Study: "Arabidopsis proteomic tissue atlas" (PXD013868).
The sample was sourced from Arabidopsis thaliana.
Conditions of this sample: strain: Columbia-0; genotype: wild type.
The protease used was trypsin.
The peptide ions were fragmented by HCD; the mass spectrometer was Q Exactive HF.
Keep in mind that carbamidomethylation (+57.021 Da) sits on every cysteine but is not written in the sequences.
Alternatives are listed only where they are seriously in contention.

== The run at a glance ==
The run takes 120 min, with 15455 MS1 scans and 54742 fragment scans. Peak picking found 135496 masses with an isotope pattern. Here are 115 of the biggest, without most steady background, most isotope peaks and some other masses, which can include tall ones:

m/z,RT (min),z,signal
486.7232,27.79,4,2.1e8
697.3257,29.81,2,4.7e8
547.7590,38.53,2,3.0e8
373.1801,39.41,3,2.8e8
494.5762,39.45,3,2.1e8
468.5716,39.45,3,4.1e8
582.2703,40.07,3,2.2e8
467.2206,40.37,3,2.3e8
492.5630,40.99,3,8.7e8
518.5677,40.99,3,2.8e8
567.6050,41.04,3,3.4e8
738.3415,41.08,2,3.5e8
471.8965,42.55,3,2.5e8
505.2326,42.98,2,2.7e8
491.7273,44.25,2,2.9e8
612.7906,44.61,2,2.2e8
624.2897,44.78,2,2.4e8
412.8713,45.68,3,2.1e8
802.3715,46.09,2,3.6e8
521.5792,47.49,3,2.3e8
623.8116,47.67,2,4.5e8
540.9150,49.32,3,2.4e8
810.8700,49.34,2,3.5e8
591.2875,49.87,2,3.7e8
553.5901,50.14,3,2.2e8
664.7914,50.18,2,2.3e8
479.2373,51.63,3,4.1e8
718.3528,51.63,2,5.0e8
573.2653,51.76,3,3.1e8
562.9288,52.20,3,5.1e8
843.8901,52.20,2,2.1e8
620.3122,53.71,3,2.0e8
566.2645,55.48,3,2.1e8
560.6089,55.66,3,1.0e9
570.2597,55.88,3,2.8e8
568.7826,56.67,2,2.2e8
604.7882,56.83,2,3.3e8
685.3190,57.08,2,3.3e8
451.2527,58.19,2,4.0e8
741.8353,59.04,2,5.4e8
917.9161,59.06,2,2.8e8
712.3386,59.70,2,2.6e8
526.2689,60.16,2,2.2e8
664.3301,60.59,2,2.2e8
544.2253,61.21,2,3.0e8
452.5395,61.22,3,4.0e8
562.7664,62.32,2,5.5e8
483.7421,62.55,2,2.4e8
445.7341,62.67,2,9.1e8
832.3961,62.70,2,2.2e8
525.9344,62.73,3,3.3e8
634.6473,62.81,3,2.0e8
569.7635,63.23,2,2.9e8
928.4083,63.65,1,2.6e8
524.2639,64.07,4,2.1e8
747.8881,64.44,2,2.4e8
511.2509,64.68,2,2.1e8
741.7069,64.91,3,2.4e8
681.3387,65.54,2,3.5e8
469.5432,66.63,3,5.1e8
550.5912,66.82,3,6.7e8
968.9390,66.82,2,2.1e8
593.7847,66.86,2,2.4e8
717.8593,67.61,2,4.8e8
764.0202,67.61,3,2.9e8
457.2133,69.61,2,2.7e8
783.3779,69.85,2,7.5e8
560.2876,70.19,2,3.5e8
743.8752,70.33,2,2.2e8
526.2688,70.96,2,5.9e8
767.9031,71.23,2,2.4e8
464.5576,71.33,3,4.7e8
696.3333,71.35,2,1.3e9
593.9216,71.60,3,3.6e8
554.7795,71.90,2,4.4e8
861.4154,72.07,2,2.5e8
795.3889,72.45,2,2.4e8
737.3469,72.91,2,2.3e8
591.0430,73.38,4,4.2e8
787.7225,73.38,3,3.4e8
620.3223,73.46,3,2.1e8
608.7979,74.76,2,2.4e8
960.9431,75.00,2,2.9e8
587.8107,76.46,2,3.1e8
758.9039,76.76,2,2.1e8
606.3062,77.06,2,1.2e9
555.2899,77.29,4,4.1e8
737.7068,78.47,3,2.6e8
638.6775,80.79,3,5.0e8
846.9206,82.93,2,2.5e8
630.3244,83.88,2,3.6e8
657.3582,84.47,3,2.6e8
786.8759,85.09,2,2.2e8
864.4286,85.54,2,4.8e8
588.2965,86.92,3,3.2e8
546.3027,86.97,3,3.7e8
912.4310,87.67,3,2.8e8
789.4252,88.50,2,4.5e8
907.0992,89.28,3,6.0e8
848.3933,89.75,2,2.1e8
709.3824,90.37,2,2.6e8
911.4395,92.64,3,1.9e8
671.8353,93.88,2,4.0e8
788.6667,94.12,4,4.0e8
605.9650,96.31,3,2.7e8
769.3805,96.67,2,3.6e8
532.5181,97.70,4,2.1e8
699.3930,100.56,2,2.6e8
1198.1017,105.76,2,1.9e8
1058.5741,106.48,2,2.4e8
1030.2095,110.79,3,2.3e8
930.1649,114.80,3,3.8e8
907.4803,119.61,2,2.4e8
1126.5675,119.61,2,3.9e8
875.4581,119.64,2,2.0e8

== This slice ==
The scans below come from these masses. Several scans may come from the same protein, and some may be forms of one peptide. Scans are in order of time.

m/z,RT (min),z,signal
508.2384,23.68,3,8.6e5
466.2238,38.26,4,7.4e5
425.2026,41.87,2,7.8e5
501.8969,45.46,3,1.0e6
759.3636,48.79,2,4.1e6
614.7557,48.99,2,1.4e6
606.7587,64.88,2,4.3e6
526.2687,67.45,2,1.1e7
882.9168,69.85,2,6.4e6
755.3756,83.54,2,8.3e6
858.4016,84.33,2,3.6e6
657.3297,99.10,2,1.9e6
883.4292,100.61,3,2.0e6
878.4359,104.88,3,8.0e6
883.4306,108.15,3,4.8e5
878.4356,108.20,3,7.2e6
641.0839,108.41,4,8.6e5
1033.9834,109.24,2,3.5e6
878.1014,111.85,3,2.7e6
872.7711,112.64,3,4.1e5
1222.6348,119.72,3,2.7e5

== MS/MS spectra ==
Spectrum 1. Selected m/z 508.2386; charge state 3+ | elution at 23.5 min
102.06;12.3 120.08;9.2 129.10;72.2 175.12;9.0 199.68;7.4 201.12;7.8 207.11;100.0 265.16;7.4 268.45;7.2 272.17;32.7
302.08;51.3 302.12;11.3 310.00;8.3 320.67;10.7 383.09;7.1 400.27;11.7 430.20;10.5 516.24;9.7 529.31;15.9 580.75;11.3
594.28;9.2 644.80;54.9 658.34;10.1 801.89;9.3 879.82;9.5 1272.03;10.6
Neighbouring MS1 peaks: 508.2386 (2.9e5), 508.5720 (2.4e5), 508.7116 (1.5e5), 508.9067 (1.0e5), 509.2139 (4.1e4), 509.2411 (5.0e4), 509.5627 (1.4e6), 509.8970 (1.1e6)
Putative peptide: SFKEDEEEEKPR
Posterior probability: 99%
Protein: FACT complex subunit SPT16 (SPT16, O82491)
Peak identities:
  207.11 a2
  644.80 y10^2+
  272.17 y2
  529.31 y4
  102.06 imm E
  400.27 y3
  580.75 y9^2+
  320.67 y5-H2O^2+
  430.20 y10^3+
  516.24 y8^2+
  120.08 imm F
  175.12 y1
  265.16 y4^2+

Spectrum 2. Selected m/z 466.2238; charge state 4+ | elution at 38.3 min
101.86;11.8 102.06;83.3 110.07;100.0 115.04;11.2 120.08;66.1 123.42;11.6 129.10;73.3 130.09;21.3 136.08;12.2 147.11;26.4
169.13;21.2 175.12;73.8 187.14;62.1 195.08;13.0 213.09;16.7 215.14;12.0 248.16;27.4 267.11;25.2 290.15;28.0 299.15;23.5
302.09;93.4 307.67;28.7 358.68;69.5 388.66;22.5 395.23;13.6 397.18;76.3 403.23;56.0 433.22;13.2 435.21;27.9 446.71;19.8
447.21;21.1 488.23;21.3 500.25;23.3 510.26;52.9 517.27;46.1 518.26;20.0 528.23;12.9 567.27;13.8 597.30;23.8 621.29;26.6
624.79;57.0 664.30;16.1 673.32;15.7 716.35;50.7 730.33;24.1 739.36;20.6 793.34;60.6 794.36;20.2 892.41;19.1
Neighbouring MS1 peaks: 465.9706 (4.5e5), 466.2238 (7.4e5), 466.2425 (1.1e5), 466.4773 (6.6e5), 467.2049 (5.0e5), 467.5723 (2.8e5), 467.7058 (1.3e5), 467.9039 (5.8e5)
Putative peptide: HEKPKPWDDDPNIDR
Posterior probability: 99%
Protein: KRR-R motif-containing protein 1 (AT9943_LOCUS18663, A0A7G2F802)
Peak identities:
  110.07 imm H
  102.06 imm E
  175.12 y1
  624.79 b10^2+
  403.23 y3
  517.27 y4
  307.67 y5^2+
  290.15 y2
  267.11 b2
  730.33 b12^2+
  597.30 y5-NH3
  299.15 y5-NH3^2+
  500.25 y4-NH3
  664.30 b11-H2O^2+
  567.27 b9^2+

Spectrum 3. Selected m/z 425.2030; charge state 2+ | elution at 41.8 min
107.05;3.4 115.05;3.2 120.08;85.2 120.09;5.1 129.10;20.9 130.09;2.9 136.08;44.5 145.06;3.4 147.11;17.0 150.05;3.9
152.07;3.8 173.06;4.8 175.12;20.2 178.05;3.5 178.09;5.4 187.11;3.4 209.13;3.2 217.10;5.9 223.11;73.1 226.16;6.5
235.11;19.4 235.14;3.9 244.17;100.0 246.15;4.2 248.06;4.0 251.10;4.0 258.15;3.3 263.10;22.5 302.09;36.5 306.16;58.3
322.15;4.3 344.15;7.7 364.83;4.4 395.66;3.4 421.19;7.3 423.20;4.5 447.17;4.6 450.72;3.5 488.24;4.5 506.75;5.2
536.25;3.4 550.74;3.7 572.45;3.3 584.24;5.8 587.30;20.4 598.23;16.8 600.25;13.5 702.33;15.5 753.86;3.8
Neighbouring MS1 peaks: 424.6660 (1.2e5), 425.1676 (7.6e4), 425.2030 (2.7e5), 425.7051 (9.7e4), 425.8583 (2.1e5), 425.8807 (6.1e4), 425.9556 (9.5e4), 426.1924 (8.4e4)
Putative peptide: FDVEDPK
Posterior probability: 98%
Protein: Indole-3-acetaldehyde oxidase (AT9943_LOCUS12657, A0A7G2ESF9)
Peak identities:
  244.17 y2
  120.08 imm F
  263.10 b2
  129.10 y1-H2O
  587.30 y5
  235.11 a2
  147.11 y1
  702.33 y6
  344.15 internal DVE
  226.16 y2-H2O
  488.24 y4
  130.09 y1-NH3

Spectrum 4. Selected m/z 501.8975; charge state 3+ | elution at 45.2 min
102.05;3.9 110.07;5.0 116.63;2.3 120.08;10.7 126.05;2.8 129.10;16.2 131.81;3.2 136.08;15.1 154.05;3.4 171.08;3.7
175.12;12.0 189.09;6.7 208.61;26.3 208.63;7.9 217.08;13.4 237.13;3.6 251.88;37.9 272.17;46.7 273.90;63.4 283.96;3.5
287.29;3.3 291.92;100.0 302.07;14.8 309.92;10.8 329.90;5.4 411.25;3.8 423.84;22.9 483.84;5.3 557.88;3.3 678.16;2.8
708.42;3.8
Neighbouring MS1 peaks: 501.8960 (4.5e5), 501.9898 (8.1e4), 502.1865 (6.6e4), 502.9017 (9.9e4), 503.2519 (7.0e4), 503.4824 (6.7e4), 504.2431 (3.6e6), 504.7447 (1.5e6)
Putative peptide: not identified

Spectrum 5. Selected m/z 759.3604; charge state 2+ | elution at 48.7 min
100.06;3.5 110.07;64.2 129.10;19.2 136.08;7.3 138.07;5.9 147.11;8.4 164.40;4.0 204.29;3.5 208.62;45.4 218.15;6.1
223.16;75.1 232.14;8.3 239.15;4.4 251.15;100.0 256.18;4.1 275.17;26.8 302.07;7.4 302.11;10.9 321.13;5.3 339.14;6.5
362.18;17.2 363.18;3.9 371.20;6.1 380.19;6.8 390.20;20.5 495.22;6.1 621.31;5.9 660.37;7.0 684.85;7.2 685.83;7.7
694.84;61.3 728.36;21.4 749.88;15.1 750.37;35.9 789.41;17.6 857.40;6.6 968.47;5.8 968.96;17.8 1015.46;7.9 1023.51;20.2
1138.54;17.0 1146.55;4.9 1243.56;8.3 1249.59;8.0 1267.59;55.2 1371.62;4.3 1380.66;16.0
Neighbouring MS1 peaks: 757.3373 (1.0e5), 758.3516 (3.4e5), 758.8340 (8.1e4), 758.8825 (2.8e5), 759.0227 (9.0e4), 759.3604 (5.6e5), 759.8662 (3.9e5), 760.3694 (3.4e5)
Putative peptide: HLEDGSVNYIDGAK
Posterior probability: 90%
Protein: KRR-R motif-containing protein 1 (AT9943_LOCUS18663, A0A7G2F802)
Peak identities:
  251.15 b2
  223.16 a2
  110.07 imm H
  1267.59 y12
  750.37 prec-H2O^2+
  275.17 y3
  390.20 y4
  1023.51 y10
  129.10 y1-H2O
  362.18 b3-H2O
  1138.54 y11
  1380.66 y13
  147.11 y1
  1243.56 b11
  1015.46 b9
  136.08 imm Y
  380.19 b3
  495.22 b4
  218.15 y2
  1371.62 b13

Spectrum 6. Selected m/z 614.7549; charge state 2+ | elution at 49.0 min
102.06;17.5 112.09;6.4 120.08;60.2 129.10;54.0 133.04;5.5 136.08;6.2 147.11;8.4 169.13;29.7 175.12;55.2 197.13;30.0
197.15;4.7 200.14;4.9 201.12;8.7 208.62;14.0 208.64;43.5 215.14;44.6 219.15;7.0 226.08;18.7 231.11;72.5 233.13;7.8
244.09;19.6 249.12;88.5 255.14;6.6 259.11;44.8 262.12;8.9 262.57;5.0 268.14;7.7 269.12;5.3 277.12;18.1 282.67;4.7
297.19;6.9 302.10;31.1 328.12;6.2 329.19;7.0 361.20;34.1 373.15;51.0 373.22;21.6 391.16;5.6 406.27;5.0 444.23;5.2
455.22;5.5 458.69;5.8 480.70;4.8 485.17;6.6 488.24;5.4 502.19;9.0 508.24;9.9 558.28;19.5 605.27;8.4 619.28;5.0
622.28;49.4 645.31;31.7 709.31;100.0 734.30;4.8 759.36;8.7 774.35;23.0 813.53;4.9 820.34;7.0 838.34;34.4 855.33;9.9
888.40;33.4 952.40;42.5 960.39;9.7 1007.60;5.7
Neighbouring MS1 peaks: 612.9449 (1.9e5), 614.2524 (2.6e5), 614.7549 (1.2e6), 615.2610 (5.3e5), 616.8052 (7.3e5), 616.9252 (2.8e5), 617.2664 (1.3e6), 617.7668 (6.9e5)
Putative peptide: EFNESNM(+15.99)WR
Posterior probability: 99%
Protein: Indole-3-acetaldehyde oxidase (AT9943_LOCUS12657, A0A7G2ESF9)
Peak identities:
  709.31 y5
  249.12 a2
  120.08 imm F
  175.12 y1
  373.15 b3-H2O
  622.28 y4
  259.11 b2-H2O
  952.40 y7
  838.34 y6
  361.20 y2
  645.31 y5-CH4SO
  774.35 y6-CH4SO
  244.09 internal NE
  558.28 y4-CH4SO
  226.08 internal NE-H2O
  277.12 b2
  102.06 a1
  508.24 y3
  502.19 b4-H2O
  262.12 internal FN
  820.34 y6-H2O
  112.09 imm R-NH3
  391.16 b3

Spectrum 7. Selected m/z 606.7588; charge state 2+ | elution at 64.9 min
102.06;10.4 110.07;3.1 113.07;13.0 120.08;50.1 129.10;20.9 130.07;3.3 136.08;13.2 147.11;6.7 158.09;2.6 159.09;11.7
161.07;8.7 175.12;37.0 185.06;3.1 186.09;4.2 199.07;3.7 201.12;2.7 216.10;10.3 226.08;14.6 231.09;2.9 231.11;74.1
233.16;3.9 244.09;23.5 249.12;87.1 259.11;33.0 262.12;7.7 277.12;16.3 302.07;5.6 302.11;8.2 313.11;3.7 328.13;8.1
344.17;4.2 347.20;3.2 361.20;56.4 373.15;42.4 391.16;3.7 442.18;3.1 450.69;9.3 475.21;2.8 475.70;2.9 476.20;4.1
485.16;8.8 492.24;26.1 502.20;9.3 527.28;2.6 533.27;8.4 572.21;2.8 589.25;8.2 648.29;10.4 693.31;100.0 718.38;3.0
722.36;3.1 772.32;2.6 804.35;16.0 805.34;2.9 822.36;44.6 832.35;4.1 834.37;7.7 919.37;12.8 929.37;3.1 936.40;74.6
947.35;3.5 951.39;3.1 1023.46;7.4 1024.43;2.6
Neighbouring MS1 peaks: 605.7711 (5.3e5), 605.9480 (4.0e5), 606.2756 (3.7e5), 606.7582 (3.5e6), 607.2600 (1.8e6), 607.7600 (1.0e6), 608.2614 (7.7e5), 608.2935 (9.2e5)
Relative to scan 6, the neutral mass is about 15.99 Da lighter. Recurring here: scan 6's b2, b3, y1 and y2. Moved by the same mass: scan 6's y3 to 492.24, y5 to 693.31, y6 to 822.36, y7 to 936.40.
Putative peptide: EFNESNMWR
Posterior probability: 99%
Protein: Indole-3-acetaldehyde oxidase (AT9943_LOCUS12657, A0A7G2ESF9)
Peak identities:
  693.31 y5
  249.12 a2
  936.40 y7
  361.20 y2
  120.08 imm F
  822.36 y6
  373.15 b3-H2O
  175.12 y1
  259.11 b2-H2O
  492.24 y3
  244.09 internal NE
  277.12 b2
  804.35 y6-H2O
  226.08 internal NE-H2O
  919.37 y7-NH3
  159.09 imm W
  102.06 a1
  216.10 internal NE-CO
  502.20 b4-H2O
  589.25 y4-NH3
  262.12 internal FN
  344.17 y2-NH3
  391.16 b3
  475.21 y3-NH3
  158.09 y1-NH3

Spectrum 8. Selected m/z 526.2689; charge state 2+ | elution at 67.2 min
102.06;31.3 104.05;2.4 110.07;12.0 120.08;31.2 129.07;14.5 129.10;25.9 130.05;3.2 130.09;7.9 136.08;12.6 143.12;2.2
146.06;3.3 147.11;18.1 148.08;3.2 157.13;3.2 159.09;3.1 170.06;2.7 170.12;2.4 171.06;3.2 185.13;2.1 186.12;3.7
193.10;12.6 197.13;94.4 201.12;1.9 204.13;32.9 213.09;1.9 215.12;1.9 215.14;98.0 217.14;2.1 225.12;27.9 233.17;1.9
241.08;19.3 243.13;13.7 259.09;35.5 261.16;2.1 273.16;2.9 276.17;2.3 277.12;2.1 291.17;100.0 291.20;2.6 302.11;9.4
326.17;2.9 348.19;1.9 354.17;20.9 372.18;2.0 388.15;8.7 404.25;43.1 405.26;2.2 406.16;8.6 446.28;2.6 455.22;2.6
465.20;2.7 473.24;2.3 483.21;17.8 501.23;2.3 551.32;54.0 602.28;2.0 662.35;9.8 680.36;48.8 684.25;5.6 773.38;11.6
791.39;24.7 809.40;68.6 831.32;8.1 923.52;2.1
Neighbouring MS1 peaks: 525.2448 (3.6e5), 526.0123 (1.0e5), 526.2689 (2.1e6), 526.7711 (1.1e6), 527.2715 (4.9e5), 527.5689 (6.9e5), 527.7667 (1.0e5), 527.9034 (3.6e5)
Putative peptide: EIEEFLSGK
Posterior probability: 99%
Protein: Indole-3-acetaldehyde oxidase (AT9943_LOCUS12657, A0A7G2ESF9)
Peak identities:
  291.17 y3
  215.14 a2
  809.40 y7
  551.32 y5
  680.36 y6
  404.25 y4
  259.09 internal EE
  204.13 y2
  102.06 a1
  120.08 imm F
  225.12 b2-H2O
  129.10 y1-H2O
  791.39 y7-H2O
  354.17 b3-H2O
  241.08 internal EE-H2O
  147.11 y1
  483.21 b4-H2O
  243.13 b2
  662.35 y6-H2O
  388.15 internal EEF-H2O
  406.16 internal EEF
  130.09 y1-NH3
  186.12 y2-H2O
  273.16 y3-H2O
  276.17 y5^2+
  277.12 internal EF
  261.16 internal FL
  201.12 internal LS
  233.17 internal FL-CO
  348.19 internal FLS

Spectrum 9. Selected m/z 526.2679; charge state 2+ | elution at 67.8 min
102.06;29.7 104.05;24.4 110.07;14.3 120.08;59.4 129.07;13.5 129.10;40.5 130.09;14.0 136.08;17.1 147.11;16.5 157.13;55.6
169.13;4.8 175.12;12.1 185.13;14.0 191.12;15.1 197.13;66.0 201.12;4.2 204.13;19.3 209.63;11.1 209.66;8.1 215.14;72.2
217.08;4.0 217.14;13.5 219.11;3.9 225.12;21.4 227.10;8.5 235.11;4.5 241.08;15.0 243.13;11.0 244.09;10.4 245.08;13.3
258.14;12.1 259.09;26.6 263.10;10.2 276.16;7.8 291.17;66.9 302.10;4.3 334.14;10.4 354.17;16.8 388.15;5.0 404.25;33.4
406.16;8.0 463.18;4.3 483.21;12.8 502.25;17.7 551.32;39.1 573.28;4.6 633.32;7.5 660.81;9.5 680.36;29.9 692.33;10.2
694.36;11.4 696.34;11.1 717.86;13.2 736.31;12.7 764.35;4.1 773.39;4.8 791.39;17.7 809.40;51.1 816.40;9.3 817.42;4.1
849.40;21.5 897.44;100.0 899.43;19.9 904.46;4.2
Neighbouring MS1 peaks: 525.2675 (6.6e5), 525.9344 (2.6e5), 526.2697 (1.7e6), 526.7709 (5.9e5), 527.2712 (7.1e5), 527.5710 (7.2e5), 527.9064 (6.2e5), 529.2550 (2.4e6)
The same precursor as scan 8. Shared peaks include scan 8's b2, y1, y2, y3, y4, y5, y6 and y7.
Putative peptide: EIEEFLSGK
Posterior probability: 99%
Protein: Indole-3-acetaldehyde oxidase (AT9943_LOCUS12657, A0A7G2ESF9)
Peak identities:
  215.14 a2
  291.17 y3
  120.08 imm F
  809.40 y7
  129.10 y1-H2O
  551.32 y5
  404.25 y4
  680.36 y6
  102.06 a1
  259.09 internal EE
  225.12 b2-H2O
  204.13 y2
  791.39 y7-H2O
  354.17 b3-H2O
  147.11 y1
  241.08 internal EE-H2O
  130.09 y1-NH3
  483.21 b4-H2O
  258.14 internal LSG
  243.13 b2
  406.16 internal EEF
  388.15 internal EEF-H2O
  201.12 internal LS

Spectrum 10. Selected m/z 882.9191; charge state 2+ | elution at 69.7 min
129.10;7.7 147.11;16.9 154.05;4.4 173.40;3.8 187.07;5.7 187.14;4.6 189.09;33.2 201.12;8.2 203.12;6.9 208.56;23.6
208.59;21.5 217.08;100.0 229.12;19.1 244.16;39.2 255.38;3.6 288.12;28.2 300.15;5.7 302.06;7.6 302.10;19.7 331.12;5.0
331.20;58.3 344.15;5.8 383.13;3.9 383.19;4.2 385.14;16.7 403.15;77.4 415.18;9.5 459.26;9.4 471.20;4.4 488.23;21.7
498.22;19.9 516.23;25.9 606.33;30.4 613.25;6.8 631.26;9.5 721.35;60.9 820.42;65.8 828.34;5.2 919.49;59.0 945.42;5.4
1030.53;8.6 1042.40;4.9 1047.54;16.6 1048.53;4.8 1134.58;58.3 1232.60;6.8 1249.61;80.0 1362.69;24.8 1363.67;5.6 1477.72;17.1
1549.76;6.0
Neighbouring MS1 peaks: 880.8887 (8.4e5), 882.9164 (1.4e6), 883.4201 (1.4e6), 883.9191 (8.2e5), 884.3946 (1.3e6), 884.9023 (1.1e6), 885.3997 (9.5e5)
Putative peptide: SEADLDSQVVDFQSPK
Posterior probability: 99%
Protein: Uncharacterized protein At1g76660 (At1g76660, Q9SRE5)
Peak identities:
  217.08 b2
  1249.61 y11
  403.15 b4
  820.42 y7
  721.35 y6
  919.49 y8
  331.20 y3
  1134.58 y10
  244.16 y2
  189.09 a2
  606.33 y5
  288.12 b3
  516.23 b5
  1362.69 y12
  488.23 a5
  498.22 b5-H2O
  229.12 internal DL
  1477.72 y13
  147.11 y1
  385.14 b4-H2O
  1047.54 y9
  631.26 b6
  415.18 internal ADLD
  459.26 y4
  1030.53 y9-NH3
  201.12 internal DL-CO
  129.10 y1-H2O
  1232.60 y11-NH3
  613.25 b6-H2O
  344.15 internal DLD
  187.07 internal AD
  300.15 internal ADL
  945.42 b9
  828.34 b8-H2O
  331.12 internal DSQ

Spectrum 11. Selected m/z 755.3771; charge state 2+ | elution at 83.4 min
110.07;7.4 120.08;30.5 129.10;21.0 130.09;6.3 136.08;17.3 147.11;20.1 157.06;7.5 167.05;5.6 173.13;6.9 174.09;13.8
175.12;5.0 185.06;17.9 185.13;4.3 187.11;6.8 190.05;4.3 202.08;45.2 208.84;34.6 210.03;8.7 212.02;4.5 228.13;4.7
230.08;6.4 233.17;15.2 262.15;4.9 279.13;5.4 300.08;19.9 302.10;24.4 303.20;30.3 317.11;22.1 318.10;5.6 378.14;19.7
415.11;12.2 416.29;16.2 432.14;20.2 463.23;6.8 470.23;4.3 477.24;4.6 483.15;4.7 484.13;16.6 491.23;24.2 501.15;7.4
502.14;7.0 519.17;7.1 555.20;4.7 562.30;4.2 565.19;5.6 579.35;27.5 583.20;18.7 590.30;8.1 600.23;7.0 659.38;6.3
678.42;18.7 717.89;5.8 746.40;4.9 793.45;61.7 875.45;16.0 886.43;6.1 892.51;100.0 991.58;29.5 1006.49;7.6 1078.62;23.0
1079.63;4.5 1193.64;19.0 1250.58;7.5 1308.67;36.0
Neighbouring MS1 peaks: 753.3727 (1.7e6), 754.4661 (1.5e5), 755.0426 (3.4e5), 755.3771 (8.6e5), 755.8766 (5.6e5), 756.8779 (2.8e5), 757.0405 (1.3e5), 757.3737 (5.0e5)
Putative peptide: SNDDSVVDVYLGVK
Posterior probability: 99%
Protein: MMS19 nucleotide excision repair protein homolog (MMS19, Q0WVF8)
Peak identities:
  892.51 y8
  793.45 y7
  202.08 b2
  1308.67 y12
  303.20 y3
  991.58 y9
  579.35 y5
  1078.62 y10
  317.11 b3
  129.10 y1-H2O
  432.14 b4
  147.11 y1
  300.08 b3-NH3
  1193.64 y11
  678.42 y6
  185.06 b2-NH3
  136.08 imm Y
  416.29 y4
  174.09 a2
  415.11 b4-NH3
  501.15 b5-H2O
  519.17 b5
  502.14 b5-NH3
  187.11 internal SV
  230.08 internal ND
  130.09 y1-NH3
  318.10 internal DDS
  477.24 internal VDVY

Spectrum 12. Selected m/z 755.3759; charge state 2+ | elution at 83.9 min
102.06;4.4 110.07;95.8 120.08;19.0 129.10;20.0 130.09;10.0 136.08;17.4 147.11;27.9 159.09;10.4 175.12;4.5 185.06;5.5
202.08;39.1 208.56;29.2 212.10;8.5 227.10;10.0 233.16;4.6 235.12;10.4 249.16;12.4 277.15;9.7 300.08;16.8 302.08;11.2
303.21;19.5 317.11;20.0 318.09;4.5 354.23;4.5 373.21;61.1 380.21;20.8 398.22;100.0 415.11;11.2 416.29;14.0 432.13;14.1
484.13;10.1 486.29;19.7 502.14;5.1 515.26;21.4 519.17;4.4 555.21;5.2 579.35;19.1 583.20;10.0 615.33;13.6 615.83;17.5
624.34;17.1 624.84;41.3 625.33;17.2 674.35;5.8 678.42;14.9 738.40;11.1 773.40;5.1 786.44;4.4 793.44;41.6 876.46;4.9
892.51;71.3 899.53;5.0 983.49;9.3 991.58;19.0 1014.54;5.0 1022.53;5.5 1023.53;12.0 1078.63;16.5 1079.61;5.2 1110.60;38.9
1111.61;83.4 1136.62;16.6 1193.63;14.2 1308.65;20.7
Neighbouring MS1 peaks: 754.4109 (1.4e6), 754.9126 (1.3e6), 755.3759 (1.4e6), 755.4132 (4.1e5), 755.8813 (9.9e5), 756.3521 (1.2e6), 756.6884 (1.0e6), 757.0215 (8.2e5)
The same precursor as scan 11. Shared peaks include scan 11's y4, y5, y6, y7, y8, y9, y10 and y11.
Putative peptide: SNDDSVVDVYLGVK
Posterior probability: 99%
Protein: MMS19 nucleotide excision repair protein homolog (MMS19, Q0WVF8)
Peak identities:
  892.51 y8
  793.44 y7
  202.08 b2
  147.11 y1
  129.10 y1-H2O
  317.11 b3
  303.21 y3
  579.35 y5
  991.58 y9
  136.08 imm Y
  300.08 b3-NH3
  1078.63 y10
  678.42 y6
  1193.63 y11
  432.13 b4
  416.29 y4
  415.11 b4-NH3
  130.09 y1-NH3
  185.06 b2-NH3
  502.14 b5-NH3
  318.09 internal DDS
  519.17 b5
Probable co-eluting peptide: FLHPDLGIELPEK [z=2] - y3 373.21, b3 398.22, y4 486.29, b9 1022.53, y10 1110.60

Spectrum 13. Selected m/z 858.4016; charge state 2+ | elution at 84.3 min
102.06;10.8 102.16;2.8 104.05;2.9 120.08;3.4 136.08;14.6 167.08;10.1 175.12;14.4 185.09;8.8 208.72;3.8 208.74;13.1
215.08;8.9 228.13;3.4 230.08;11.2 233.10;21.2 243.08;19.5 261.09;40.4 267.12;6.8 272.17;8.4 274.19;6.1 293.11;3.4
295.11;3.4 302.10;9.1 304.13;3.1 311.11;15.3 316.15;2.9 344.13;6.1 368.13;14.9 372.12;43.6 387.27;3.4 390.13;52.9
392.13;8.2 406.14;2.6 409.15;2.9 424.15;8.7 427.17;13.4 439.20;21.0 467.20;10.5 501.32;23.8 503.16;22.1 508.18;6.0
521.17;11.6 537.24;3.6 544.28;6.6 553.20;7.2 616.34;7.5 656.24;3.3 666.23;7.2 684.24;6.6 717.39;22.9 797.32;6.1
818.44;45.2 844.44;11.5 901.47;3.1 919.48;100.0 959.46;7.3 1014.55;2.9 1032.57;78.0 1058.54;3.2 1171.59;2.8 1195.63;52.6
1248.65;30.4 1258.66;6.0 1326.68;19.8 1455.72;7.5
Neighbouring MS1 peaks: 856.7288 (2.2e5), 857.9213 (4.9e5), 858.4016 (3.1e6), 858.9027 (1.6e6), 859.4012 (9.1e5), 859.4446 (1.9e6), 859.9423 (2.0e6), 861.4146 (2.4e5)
Putative peptide: EMEMYLTTTDNLVR
Posterior probability: 99%
Protein: MMS19 nucleotide excision repair protein homolog (MMS19, Q0WVF8)
Peak identities:
  919.48 y8
  1032.57 y9
  390.13 b3
  1195.63 y10
  818.44 y7
  372.12 b3-H2O
  261.09 b2
  501.32 y4
  717.39 y6
  503.16 b4-H2O
  233.10 a2
  1326.68 y11
  243.08 b2-H2O
  136.08 imm Y
  175.12 y1
  521.17 b4
  102.06 a1
  424.15 internal EMY
  392.13 internal MEM
  1455.72 y12
  616.34 y5
  666.23 b5-H2O
  267.12 internal MY-CO
  684.24 b5
  274.19 y2
  797.32 b6
  537.24 internal EMYL
  228.13 internal NL
  387.27 y3
  295.11 internal MY
  656.24 a5
  901.47 y8-H2O
  1014.55 y9-H2O
  104.05 imm M
  406.14 internal EMY-H2O

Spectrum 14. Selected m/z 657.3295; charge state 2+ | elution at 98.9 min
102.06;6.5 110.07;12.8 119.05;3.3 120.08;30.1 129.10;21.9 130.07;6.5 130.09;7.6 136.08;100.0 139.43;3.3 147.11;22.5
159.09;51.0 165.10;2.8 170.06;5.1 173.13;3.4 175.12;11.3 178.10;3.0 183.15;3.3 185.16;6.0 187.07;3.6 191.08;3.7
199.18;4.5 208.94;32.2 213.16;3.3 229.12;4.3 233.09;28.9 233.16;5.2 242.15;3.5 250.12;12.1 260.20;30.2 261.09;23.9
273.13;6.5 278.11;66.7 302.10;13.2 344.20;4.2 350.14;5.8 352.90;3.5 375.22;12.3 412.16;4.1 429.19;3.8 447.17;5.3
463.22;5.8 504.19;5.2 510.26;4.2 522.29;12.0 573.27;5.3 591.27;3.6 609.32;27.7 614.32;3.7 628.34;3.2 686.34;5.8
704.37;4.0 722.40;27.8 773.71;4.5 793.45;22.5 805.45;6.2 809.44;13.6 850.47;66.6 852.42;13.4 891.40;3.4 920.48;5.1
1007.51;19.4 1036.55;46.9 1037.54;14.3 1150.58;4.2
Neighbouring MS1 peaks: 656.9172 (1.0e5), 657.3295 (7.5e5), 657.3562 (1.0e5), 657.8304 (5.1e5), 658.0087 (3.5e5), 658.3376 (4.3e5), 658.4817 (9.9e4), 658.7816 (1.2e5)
Putative peptide: YNWGALSFDIK
Posterior probability: 99%
Protein: Indole-3-acetaldehyde oxidase (AT9943_LOCUS12657, A0A7G2ESF9)
Peak identities:
  136.08 imm Y
  278.11 b2
  850.47 y8
  159.09 imm W
  1036.55 y9
  260.20 y2
  120.08 imm F
  722.40 y6
  609.32 y5
  261.09 b2-NH3
  793.45 y7
  147.11 y1
  129.10 y1-H2O
  375.22 y3
  250.12 a2
  522.29 y4
  130.09 y1-NH3
  463.22 internal LSFD
  350.14 internal SFD
  447.17 b3-NH3
  504.19 b4-NH3
  229.12 internal DI
  510.26 y9-NH3^2+
  1150.58 y10
  429.19 internal NWGA
  242.15 internal GAL
Probable co-eluting peptide: HSLLGASGEISDFQEILR [z=3] - y1 175.12, y6 805.45, b9 852.42, y7 920.48, y8 1007.51

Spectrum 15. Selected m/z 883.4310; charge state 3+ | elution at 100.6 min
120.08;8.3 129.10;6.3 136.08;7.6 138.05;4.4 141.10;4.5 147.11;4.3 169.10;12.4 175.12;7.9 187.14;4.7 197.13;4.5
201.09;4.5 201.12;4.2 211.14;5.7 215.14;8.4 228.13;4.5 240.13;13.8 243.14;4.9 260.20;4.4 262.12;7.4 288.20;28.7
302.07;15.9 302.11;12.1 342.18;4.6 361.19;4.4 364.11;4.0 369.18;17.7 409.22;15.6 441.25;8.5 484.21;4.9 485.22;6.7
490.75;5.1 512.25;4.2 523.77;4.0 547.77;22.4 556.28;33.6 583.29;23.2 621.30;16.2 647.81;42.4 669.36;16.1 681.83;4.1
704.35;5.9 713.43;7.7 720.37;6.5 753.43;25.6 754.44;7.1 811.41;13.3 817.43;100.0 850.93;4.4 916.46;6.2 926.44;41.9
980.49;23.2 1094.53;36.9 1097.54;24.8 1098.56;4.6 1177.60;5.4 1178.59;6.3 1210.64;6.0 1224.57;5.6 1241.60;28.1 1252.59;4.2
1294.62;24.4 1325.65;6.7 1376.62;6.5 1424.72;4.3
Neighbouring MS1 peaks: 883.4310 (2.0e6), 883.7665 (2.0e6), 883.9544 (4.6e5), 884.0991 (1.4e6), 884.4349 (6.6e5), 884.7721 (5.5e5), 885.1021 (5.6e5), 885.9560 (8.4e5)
Putative peptide: TM(+15.99)HVVNLDPAAEIFNYPVAM(+15.99)DIR
Posterior probability: 99%
Protein: GPN-loop GTPase 3 (C24_LOCUS17771, A0A5S9XS00)
Peak identities:
  817.43 y7
  647.81 b12^2+
  926.44 b8
  1094.53 b10
  288.20 y2
  1241.60 y10
  753.43 y7-CH4SO
  1294.62 b12
  980.49 y8
  583.29 b11^2+
  547.77 b10^2+
  369.18 internal PAAE
  621.30 y5
  409.22 y7^2+
  240.13 internal PAA
  811.41 b7
  169.10 internal PA
  215.14 internal EI-CO
  120.08 imm F
  175.12 y1
  136.08 imm Y
  262.12 internal FN
  485.22 b4
  720.37 y6
  1178.59 y10-CH4SO iso1
  704.35 b13^2+
  1224.57 y10-NH3
  1177.60 y10-CH4SO
  490.75 y8^2+
  243.14 internal EI
  228.13 internal NL
  141.10 internal PA-CO
  197.13 internal PV
  201.09 internal AE
  512.25 b9^2+

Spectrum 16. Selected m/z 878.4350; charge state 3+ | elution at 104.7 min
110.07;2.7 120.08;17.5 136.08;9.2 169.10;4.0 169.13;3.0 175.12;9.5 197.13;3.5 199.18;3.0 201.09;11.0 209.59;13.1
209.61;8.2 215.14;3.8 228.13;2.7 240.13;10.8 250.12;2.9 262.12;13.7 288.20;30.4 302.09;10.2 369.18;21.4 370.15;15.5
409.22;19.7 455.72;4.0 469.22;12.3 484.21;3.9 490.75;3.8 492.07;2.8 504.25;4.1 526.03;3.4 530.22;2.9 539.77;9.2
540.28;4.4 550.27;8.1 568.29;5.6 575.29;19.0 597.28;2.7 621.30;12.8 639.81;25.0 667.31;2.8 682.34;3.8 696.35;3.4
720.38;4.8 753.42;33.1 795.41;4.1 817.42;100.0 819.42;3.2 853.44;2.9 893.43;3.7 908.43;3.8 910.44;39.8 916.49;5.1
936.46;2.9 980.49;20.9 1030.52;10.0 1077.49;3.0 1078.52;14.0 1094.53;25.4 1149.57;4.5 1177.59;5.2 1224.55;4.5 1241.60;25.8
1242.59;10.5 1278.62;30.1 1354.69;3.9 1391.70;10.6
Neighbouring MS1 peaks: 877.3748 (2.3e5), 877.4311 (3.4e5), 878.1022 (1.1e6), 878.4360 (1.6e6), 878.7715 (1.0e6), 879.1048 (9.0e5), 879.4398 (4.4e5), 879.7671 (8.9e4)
Putative peptide: TMHVVNLDPAAEIFNYPVAM(+15.99)DIR selected as M+1
Posterior probability: 99%
Protein: GPN-loop GTPase 3 (C24_LOCUS17771, A0A5S9XS00)
Peak identities:
  817.42 y7
  910.44 b8
  753.42 y7-CH4SO
  288.20 y2
  1278.62 b12
  1241.60 y10
  1094.53 y9
  639.81 b12^2+
  369.18 internal PAAE
  980.49 y8
  409.22 y7^2+
  575.29 b11^2+
  120.08 imm F
  370.15 b3
  1078.52 b10
  262.12 internal FN
  621.30 y5
  469.22 b4
  201.09 internal AE
  240.13 internal PAA
  1391.70 b13
  175.12 y1
  136.08 imm Y
  539.77 b10^2+
  550.27 y4
  568.29 b5
  916.49 y8-CH4SO
  720.38 y6
  1149.57 b11
  1224.55 y10-NH3
  795.41 b7
  504.25 b9^2+
  169.10 internal PA
  455.72 b8^2+
  1354.69 y11
  908.43 b16^2+
  682.34 b6
  490.75 y8^2+
  893.43 b8-NH3
  197.13 internal PV
  696.35 b13^2+
  1077.49 y9-NH3
  169.13 internal PV-CO
  228.13 internal NL
  110.07 imm H

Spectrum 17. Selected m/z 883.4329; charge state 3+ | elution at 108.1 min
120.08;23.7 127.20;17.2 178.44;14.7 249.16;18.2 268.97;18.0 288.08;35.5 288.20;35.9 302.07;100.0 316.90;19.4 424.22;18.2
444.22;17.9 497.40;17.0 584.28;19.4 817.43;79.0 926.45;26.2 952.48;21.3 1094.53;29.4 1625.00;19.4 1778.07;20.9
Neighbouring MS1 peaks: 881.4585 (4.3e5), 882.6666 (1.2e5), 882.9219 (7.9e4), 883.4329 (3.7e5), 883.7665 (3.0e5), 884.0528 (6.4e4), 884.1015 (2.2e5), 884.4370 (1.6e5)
Same precursor as scan 15, but 8 min later. The peaks in common include that scan's b8, b10, y2 and y7.
Putative peptide: TM(+15.99)HVVNLDPAAEIFNYPVAM(+15.99)DIR
Posterior probability: 60%
Protein: GPN-loop GTPase 3 (C24_LOCUS17771, A0A5S9XS00), if the peptide is right
Peak identities:
  817.43 y7
  288.20 y2
  1094.53 b10
  926.45 b8
  120.08 imm F
  584.28 b5

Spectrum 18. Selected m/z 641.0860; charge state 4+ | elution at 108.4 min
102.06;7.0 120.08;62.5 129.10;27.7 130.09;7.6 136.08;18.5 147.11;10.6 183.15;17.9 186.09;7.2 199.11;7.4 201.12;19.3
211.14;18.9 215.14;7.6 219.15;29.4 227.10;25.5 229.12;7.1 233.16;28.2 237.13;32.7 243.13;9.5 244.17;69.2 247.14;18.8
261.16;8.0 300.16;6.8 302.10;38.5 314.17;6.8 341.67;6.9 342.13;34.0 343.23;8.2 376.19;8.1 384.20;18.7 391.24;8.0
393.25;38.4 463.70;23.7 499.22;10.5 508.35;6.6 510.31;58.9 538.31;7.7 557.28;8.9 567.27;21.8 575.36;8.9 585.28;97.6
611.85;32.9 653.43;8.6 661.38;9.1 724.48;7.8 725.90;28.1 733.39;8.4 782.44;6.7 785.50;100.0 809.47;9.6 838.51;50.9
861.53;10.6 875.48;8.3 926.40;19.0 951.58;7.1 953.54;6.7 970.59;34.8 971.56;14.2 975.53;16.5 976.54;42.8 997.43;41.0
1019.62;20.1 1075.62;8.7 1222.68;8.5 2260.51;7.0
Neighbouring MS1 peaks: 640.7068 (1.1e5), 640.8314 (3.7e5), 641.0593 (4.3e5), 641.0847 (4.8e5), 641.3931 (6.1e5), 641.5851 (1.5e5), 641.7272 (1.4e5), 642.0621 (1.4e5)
Putative peptide: VHFSNPEDAIEVFVDGYAVKVPK selected as M+1
Posterior probability: 99%
Protein: NADH dehydrogenase [ubiquinone] iron-sulfur protein 1, mitochondrial (EMB1467, Q9FGI6)
Peak identities:
  585.28 b5
  244.17 y2
  120.08 imm F
  976.54 y9
  997.43 b9
  342.13 internal PED
  611.85 y11^2+
  237.13 b2
  219.15 internal VF-CO
  725.90 y13^2+
  129.10 y1-H2O
  227.10 internal PE
  463.70 b8^2+
  567.27 b5-H2O
  201.12 internal EV-CO
  926.40 b8
  247.14 internal VF
  384.20 b3
  136.08 imm Y
  861.53 y8
  147.11 y1
  499.22 b9^2+
  243.13 internal IE
  661.38 y12^2+
  557.28 a5
  1075.62 y10
  1222.68 y11
  875.48 y16^2+
  343.23 y3
  376.19 internal EVF
  538.31 y10^2+
  215.14 internal IE-CO
  130.09 y1-NH3
  199.11 internal PE-CO
  229.12 internal EV
  102.06 imm E
  341.67 b6^2+
  300.16 internal DAI
  314.17 internal AIE
  782.44 y14^2+

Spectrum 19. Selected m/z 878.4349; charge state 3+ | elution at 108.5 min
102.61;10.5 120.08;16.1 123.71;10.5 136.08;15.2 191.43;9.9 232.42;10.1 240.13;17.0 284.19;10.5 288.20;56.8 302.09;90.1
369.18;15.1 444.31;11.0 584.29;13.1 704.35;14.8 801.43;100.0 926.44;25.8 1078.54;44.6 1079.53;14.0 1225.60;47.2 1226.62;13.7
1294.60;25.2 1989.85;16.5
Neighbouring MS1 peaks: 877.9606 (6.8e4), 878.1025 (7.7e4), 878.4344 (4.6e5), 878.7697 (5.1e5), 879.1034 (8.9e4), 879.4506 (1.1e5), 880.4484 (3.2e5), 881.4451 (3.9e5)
Putative peptide: TM(+15.99)HVVNLDPAAEIFNYPVAMDIR selected as M+1
Posterior probability: 90%
Protein: GPN-loop GTPase 3 (C24_LOCUS17771, A0A5S9XS00)
Peak identities:
  801.43 y7
  288.20 y2
  1225.60 y10
  1078.54 y9
  926.44 b8
  1294.60 b12
  240.13 internal PAA
  120.08 imm F
  136.08 imm Y
  369.18 internal PAAE
  704.35 b13^2+
  584.29 b5

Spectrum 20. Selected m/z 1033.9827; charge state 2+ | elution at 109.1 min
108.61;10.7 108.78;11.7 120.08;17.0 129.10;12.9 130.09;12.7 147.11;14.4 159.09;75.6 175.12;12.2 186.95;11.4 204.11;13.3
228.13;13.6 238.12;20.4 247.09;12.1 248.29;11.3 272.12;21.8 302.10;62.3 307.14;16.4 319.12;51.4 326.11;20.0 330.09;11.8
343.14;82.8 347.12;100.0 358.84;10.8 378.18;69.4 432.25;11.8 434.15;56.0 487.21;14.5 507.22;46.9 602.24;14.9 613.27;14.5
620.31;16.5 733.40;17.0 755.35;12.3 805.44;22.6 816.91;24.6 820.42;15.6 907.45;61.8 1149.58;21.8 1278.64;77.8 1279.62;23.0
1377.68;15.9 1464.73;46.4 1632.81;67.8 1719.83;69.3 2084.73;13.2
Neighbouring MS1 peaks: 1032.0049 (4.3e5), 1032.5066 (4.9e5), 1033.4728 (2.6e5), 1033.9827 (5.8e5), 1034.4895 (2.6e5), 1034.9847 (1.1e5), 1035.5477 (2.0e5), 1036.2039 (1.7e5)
Putative peptide: WCSPASVEELSSLLEACK selected as M+1
Posterior probability: 99%
Protein: Indole-3-acetaldehyde oxidase (AT9943_LOCUS12657, A0A7G2ESF9)
Peak identities:
  347.12 b2
  1278.64 y11
  159.09 imm W
  378.18 y3
  1719.83 y16
  1632.81 y15
  907.45 y8
  434.15 b3
  319.12 a2
  507.22 y4
  1464.73 y13
  816.91 y15^2+
  1149.58 y10
  733.40 y6
  620.31 y5
  307.14 y2
  1377.68 y12
  820.42 y7
  602.24 b5
  147.11 y1
  129.10 y1-H2O
  130.09 y1-NH3

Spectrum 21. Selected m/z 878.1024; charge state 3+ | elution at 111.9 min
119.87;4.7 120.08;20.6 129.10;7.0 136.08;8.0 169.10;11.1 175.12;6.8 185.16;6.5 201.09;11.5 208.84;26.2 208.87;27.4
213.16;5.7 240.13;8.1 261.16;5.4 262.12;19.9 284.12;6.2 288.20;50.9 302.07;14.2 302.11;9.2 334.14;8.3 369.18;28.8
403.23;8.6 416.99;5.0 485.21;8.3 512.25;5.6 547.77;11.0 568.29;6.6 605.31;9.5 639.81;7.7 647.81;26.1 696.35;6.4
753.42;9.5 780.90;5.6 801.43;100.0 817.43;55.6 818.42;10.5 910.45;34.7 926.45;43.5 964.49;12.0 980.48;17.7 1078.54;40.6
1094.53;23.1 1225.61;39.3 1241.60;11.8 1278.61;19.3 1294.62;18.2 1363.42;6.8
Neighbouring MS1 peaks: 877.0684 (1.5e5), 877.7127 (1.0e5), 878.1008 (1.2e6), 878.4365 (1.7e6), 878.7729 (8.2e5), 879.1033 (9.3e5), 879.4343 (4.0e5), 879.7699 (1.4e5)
Against scan 15, this peptide measures about 15.99 Da lighter. Shared peaks include scan 15's b8, b9^2+, b10, b10^2+, b12, b12^2+, y1 and y2. Shifted by that mass: that scan's y5 to 605.31, y7 to 801.43, y8 to 964.49, y10 to 1225.61.
Putative peptide: TM(+15.99)HVVNLDPAAEIFNYPVAMDIR
Posterior probability: 99%
Protein: GPN-loop GTPase 3 (C24_LOCUS17771, A0A5S9XS00)
Peak identities:
  801.43 y7
  288.20 y2
  926.45 b8
  1078.54 y9
  1225.61 y10
  369.18 internal PAAE
  647.81 b12^2+
  1094.53 b10
  120.08 imm F
  262.12 internal FN
  1294.62 b12
  964.49 y8
  201.09 internal AE
  169.10 internal PA
  547.77 b10^2+
  605.31 y5
  403.23 y3
  485.21 b4
  240.13 internal PAA
  136.08 imm Y
  175.12 y1
  284.12 internal DPA
  512.25 b9^2+

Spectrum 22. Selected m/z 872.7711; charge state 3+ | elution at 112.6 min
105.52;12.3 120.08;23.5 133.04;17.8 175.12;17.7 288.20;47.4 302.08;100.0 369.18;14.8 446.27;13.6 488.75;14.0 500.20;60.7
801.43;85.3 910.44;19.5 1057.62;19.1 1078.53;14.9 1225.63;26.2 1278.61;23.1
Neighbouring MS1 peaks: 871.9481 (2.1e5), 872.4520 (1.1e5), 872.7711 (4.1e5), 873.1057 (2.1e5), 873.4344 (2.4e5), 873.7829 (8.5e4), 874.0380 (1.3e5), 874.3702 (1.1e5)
Against scan 21, this peptide measures about 15.99 Da lighter. The peaks in common include scan 21's y1, y2 and y7. Shifted by that mass: that scan's b8 to 910.44, b10 to 1078.53, b12 to 1278.61.
Putative peptide: TMHVVNLDPAAEIFNYPVAMDIR
Posterior probability: 90%
Protein: GPN-loop GTPase 3 (C24_LOCUS17771, A0A5S9XS00)
Peak identities:
  801.43 y7
  288.20 y2
  120.08 imm F
  1278.61 b12
  910.44 b8
  175.12 y1
  1078.53 b10

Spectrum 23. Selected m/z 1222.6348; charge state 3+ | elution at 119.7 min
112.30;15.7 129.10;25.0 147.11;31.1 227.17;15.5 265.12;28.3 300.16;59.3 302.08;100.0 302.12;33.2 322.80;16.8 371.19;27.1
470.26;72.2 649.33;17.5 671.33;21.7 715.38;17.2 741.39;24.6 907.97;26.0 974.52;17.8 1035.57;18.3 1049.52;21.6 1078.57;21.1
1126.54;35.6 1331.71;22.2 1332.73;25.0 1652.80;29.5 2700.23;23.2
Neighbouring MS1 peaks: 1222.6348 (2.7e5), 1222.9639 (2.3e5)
Putative peptide: DALAVVGDIIHQVKPDEIVGVAGQ(+0.98)LSDAESM(+15.99)MVLK selected as M+1
Posterior probability: 25%
Alternative assignments: DALAVVGDIIHQVKPDEIVGVAGQLSDAESM(+15.99)MVLK selected as M+2 (15%); DALAVVGDIIHQVKPDEIVGVAGQLSDAESMM(+15.99)VLK selected as M+2 (15%)
Protein: NADH dehydrogenase [ubiquinone] iron-sulfur protein 1, mitochondrial (EMB1467, Q9FGI6), if the peptide is right
Peak identities (first sequence):
  470.26 b5
  300.16 b3
  147.11 y1
  1652.80 y16
  371.19 b4
  129.10 y1-H2O
  1331.71 b13
  1035.57 b20^2+

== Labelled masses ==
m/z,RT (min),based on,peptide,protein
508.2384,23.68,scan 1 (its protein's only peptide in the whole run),SFKEDEEEEKPR,SPT16 (rests on one peptide)
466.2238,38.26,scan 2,HEKPKPWDDDPNIDR,KRR-R motif-containing protein 1 (A0A7G2F802)
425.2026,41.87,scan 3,FDVEDPK,Indole-3-acetaldehyde oxidase (A0A7G2ESF9)
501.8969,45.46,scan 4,unknown,-
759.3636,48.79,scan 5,HLEDGSVNYIDGAK,KRR-R motif-containing protein 1 (A0A7G2F802)
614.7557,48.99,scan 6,EFNESNM(+15.99)WR,Indole-3-acetaldehyde oxidase (A0A7G2ESF9)
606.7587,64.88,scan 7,EFNESNMWR,Indole-3-acetaldehyde oxidase (A0A7G2ESF9)
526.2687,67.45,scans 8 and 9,EIEEFLSGK,Indole-3-acetaldehyde oxidase (A0A7G2ESF9)
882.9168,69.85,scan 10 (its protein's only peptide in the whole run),SEADLDSQVVDFQSPK,At1g76660 (rests on one peptide)
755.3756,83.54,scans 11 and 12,SNDDSVVDVYLGVK,MMS19
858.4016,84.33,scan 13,EMEMYLTTTDNLVR,MMS19
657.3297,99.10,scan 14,YNWGALSFDIK,Indole-3-acetaldehyde oxidase (A0A7G2ESF9)
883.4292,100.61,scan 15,TM(+15.99)HVVNLDPAAEIFNYPVAM(+15.99)DIR,GPN-loop GTPase 3 (A0A5S9XS00)
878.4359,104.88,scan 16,TMHVVNLDPAAEIFNYPVAM(+15.99)DIR selected as M+1,GPN-loop GTPase 3 (A0A5S9XS00)
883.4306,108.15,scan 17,TM(+15.99)HVVNLDPAAEIFNYPVAM(+15.99)DIR (uncertain),"GPN-loop GTPase 3 (A0A5S9XS00), if the peptide is right"
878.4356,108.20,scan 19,TM(+15.99)HVVNLDPAAEIFNYPVAMDIR selected as M+1,GPN-loop GTPase 3 (A0A5S9XS00)
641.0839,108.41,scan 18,VHFSNPEDAIEVFVDGYAVKVPK selected as M+1,EMB1467
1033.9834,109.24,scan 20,WCSPASVEELSSLLEACK selected as M+1,Indole-3-acetaldehyde oxidase (A0A7G2ESF9)
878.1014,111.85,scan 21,TM(+15.99)HVVNLDPAAEIFNYPVAMDIR,GPN-loop GTPase 3 (A0A5S9XS00)
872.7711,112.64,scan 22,TMHVVNLDPAAEIFNYPVAMDIR,GPN-loop GTPase 3 (A0A5S9XS00)
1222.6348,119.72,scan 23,DALAVVGDIIHQVKPDEIVGVAGQ(+0.98)LSDAESM(+15.99)MVLK selected as M+1 (only a guess),"EMB1467, if the peptide is right"

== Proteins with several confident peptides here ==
- Scans 2 and 5: 2 peptides of KRR-R motif-containing protein 1 (AT9943_LOCUS18663, A0A7G2F802). These scans cover residues 24-38 and 1591-1604 of its 1776 residues.
- Scans 3, 6, 7, 8, 9, 14 and 20: 5 peptides of Indole-3-acetaldehyde oxidase (AT9943_LOCUS12657, A0A7G2ESF9). These scans cover residues 260-266, 866-883, 1106-1114, 1523-1533 and 1624-1632 of its 1965 residues.
- Scans 11, 12 and 13: 2 peptides of MMS19 nucleotide excision repair protein homolog (MMS19, Q0WVF8). These scans cover residues 49-62 and 504-517 of its 1134 residues.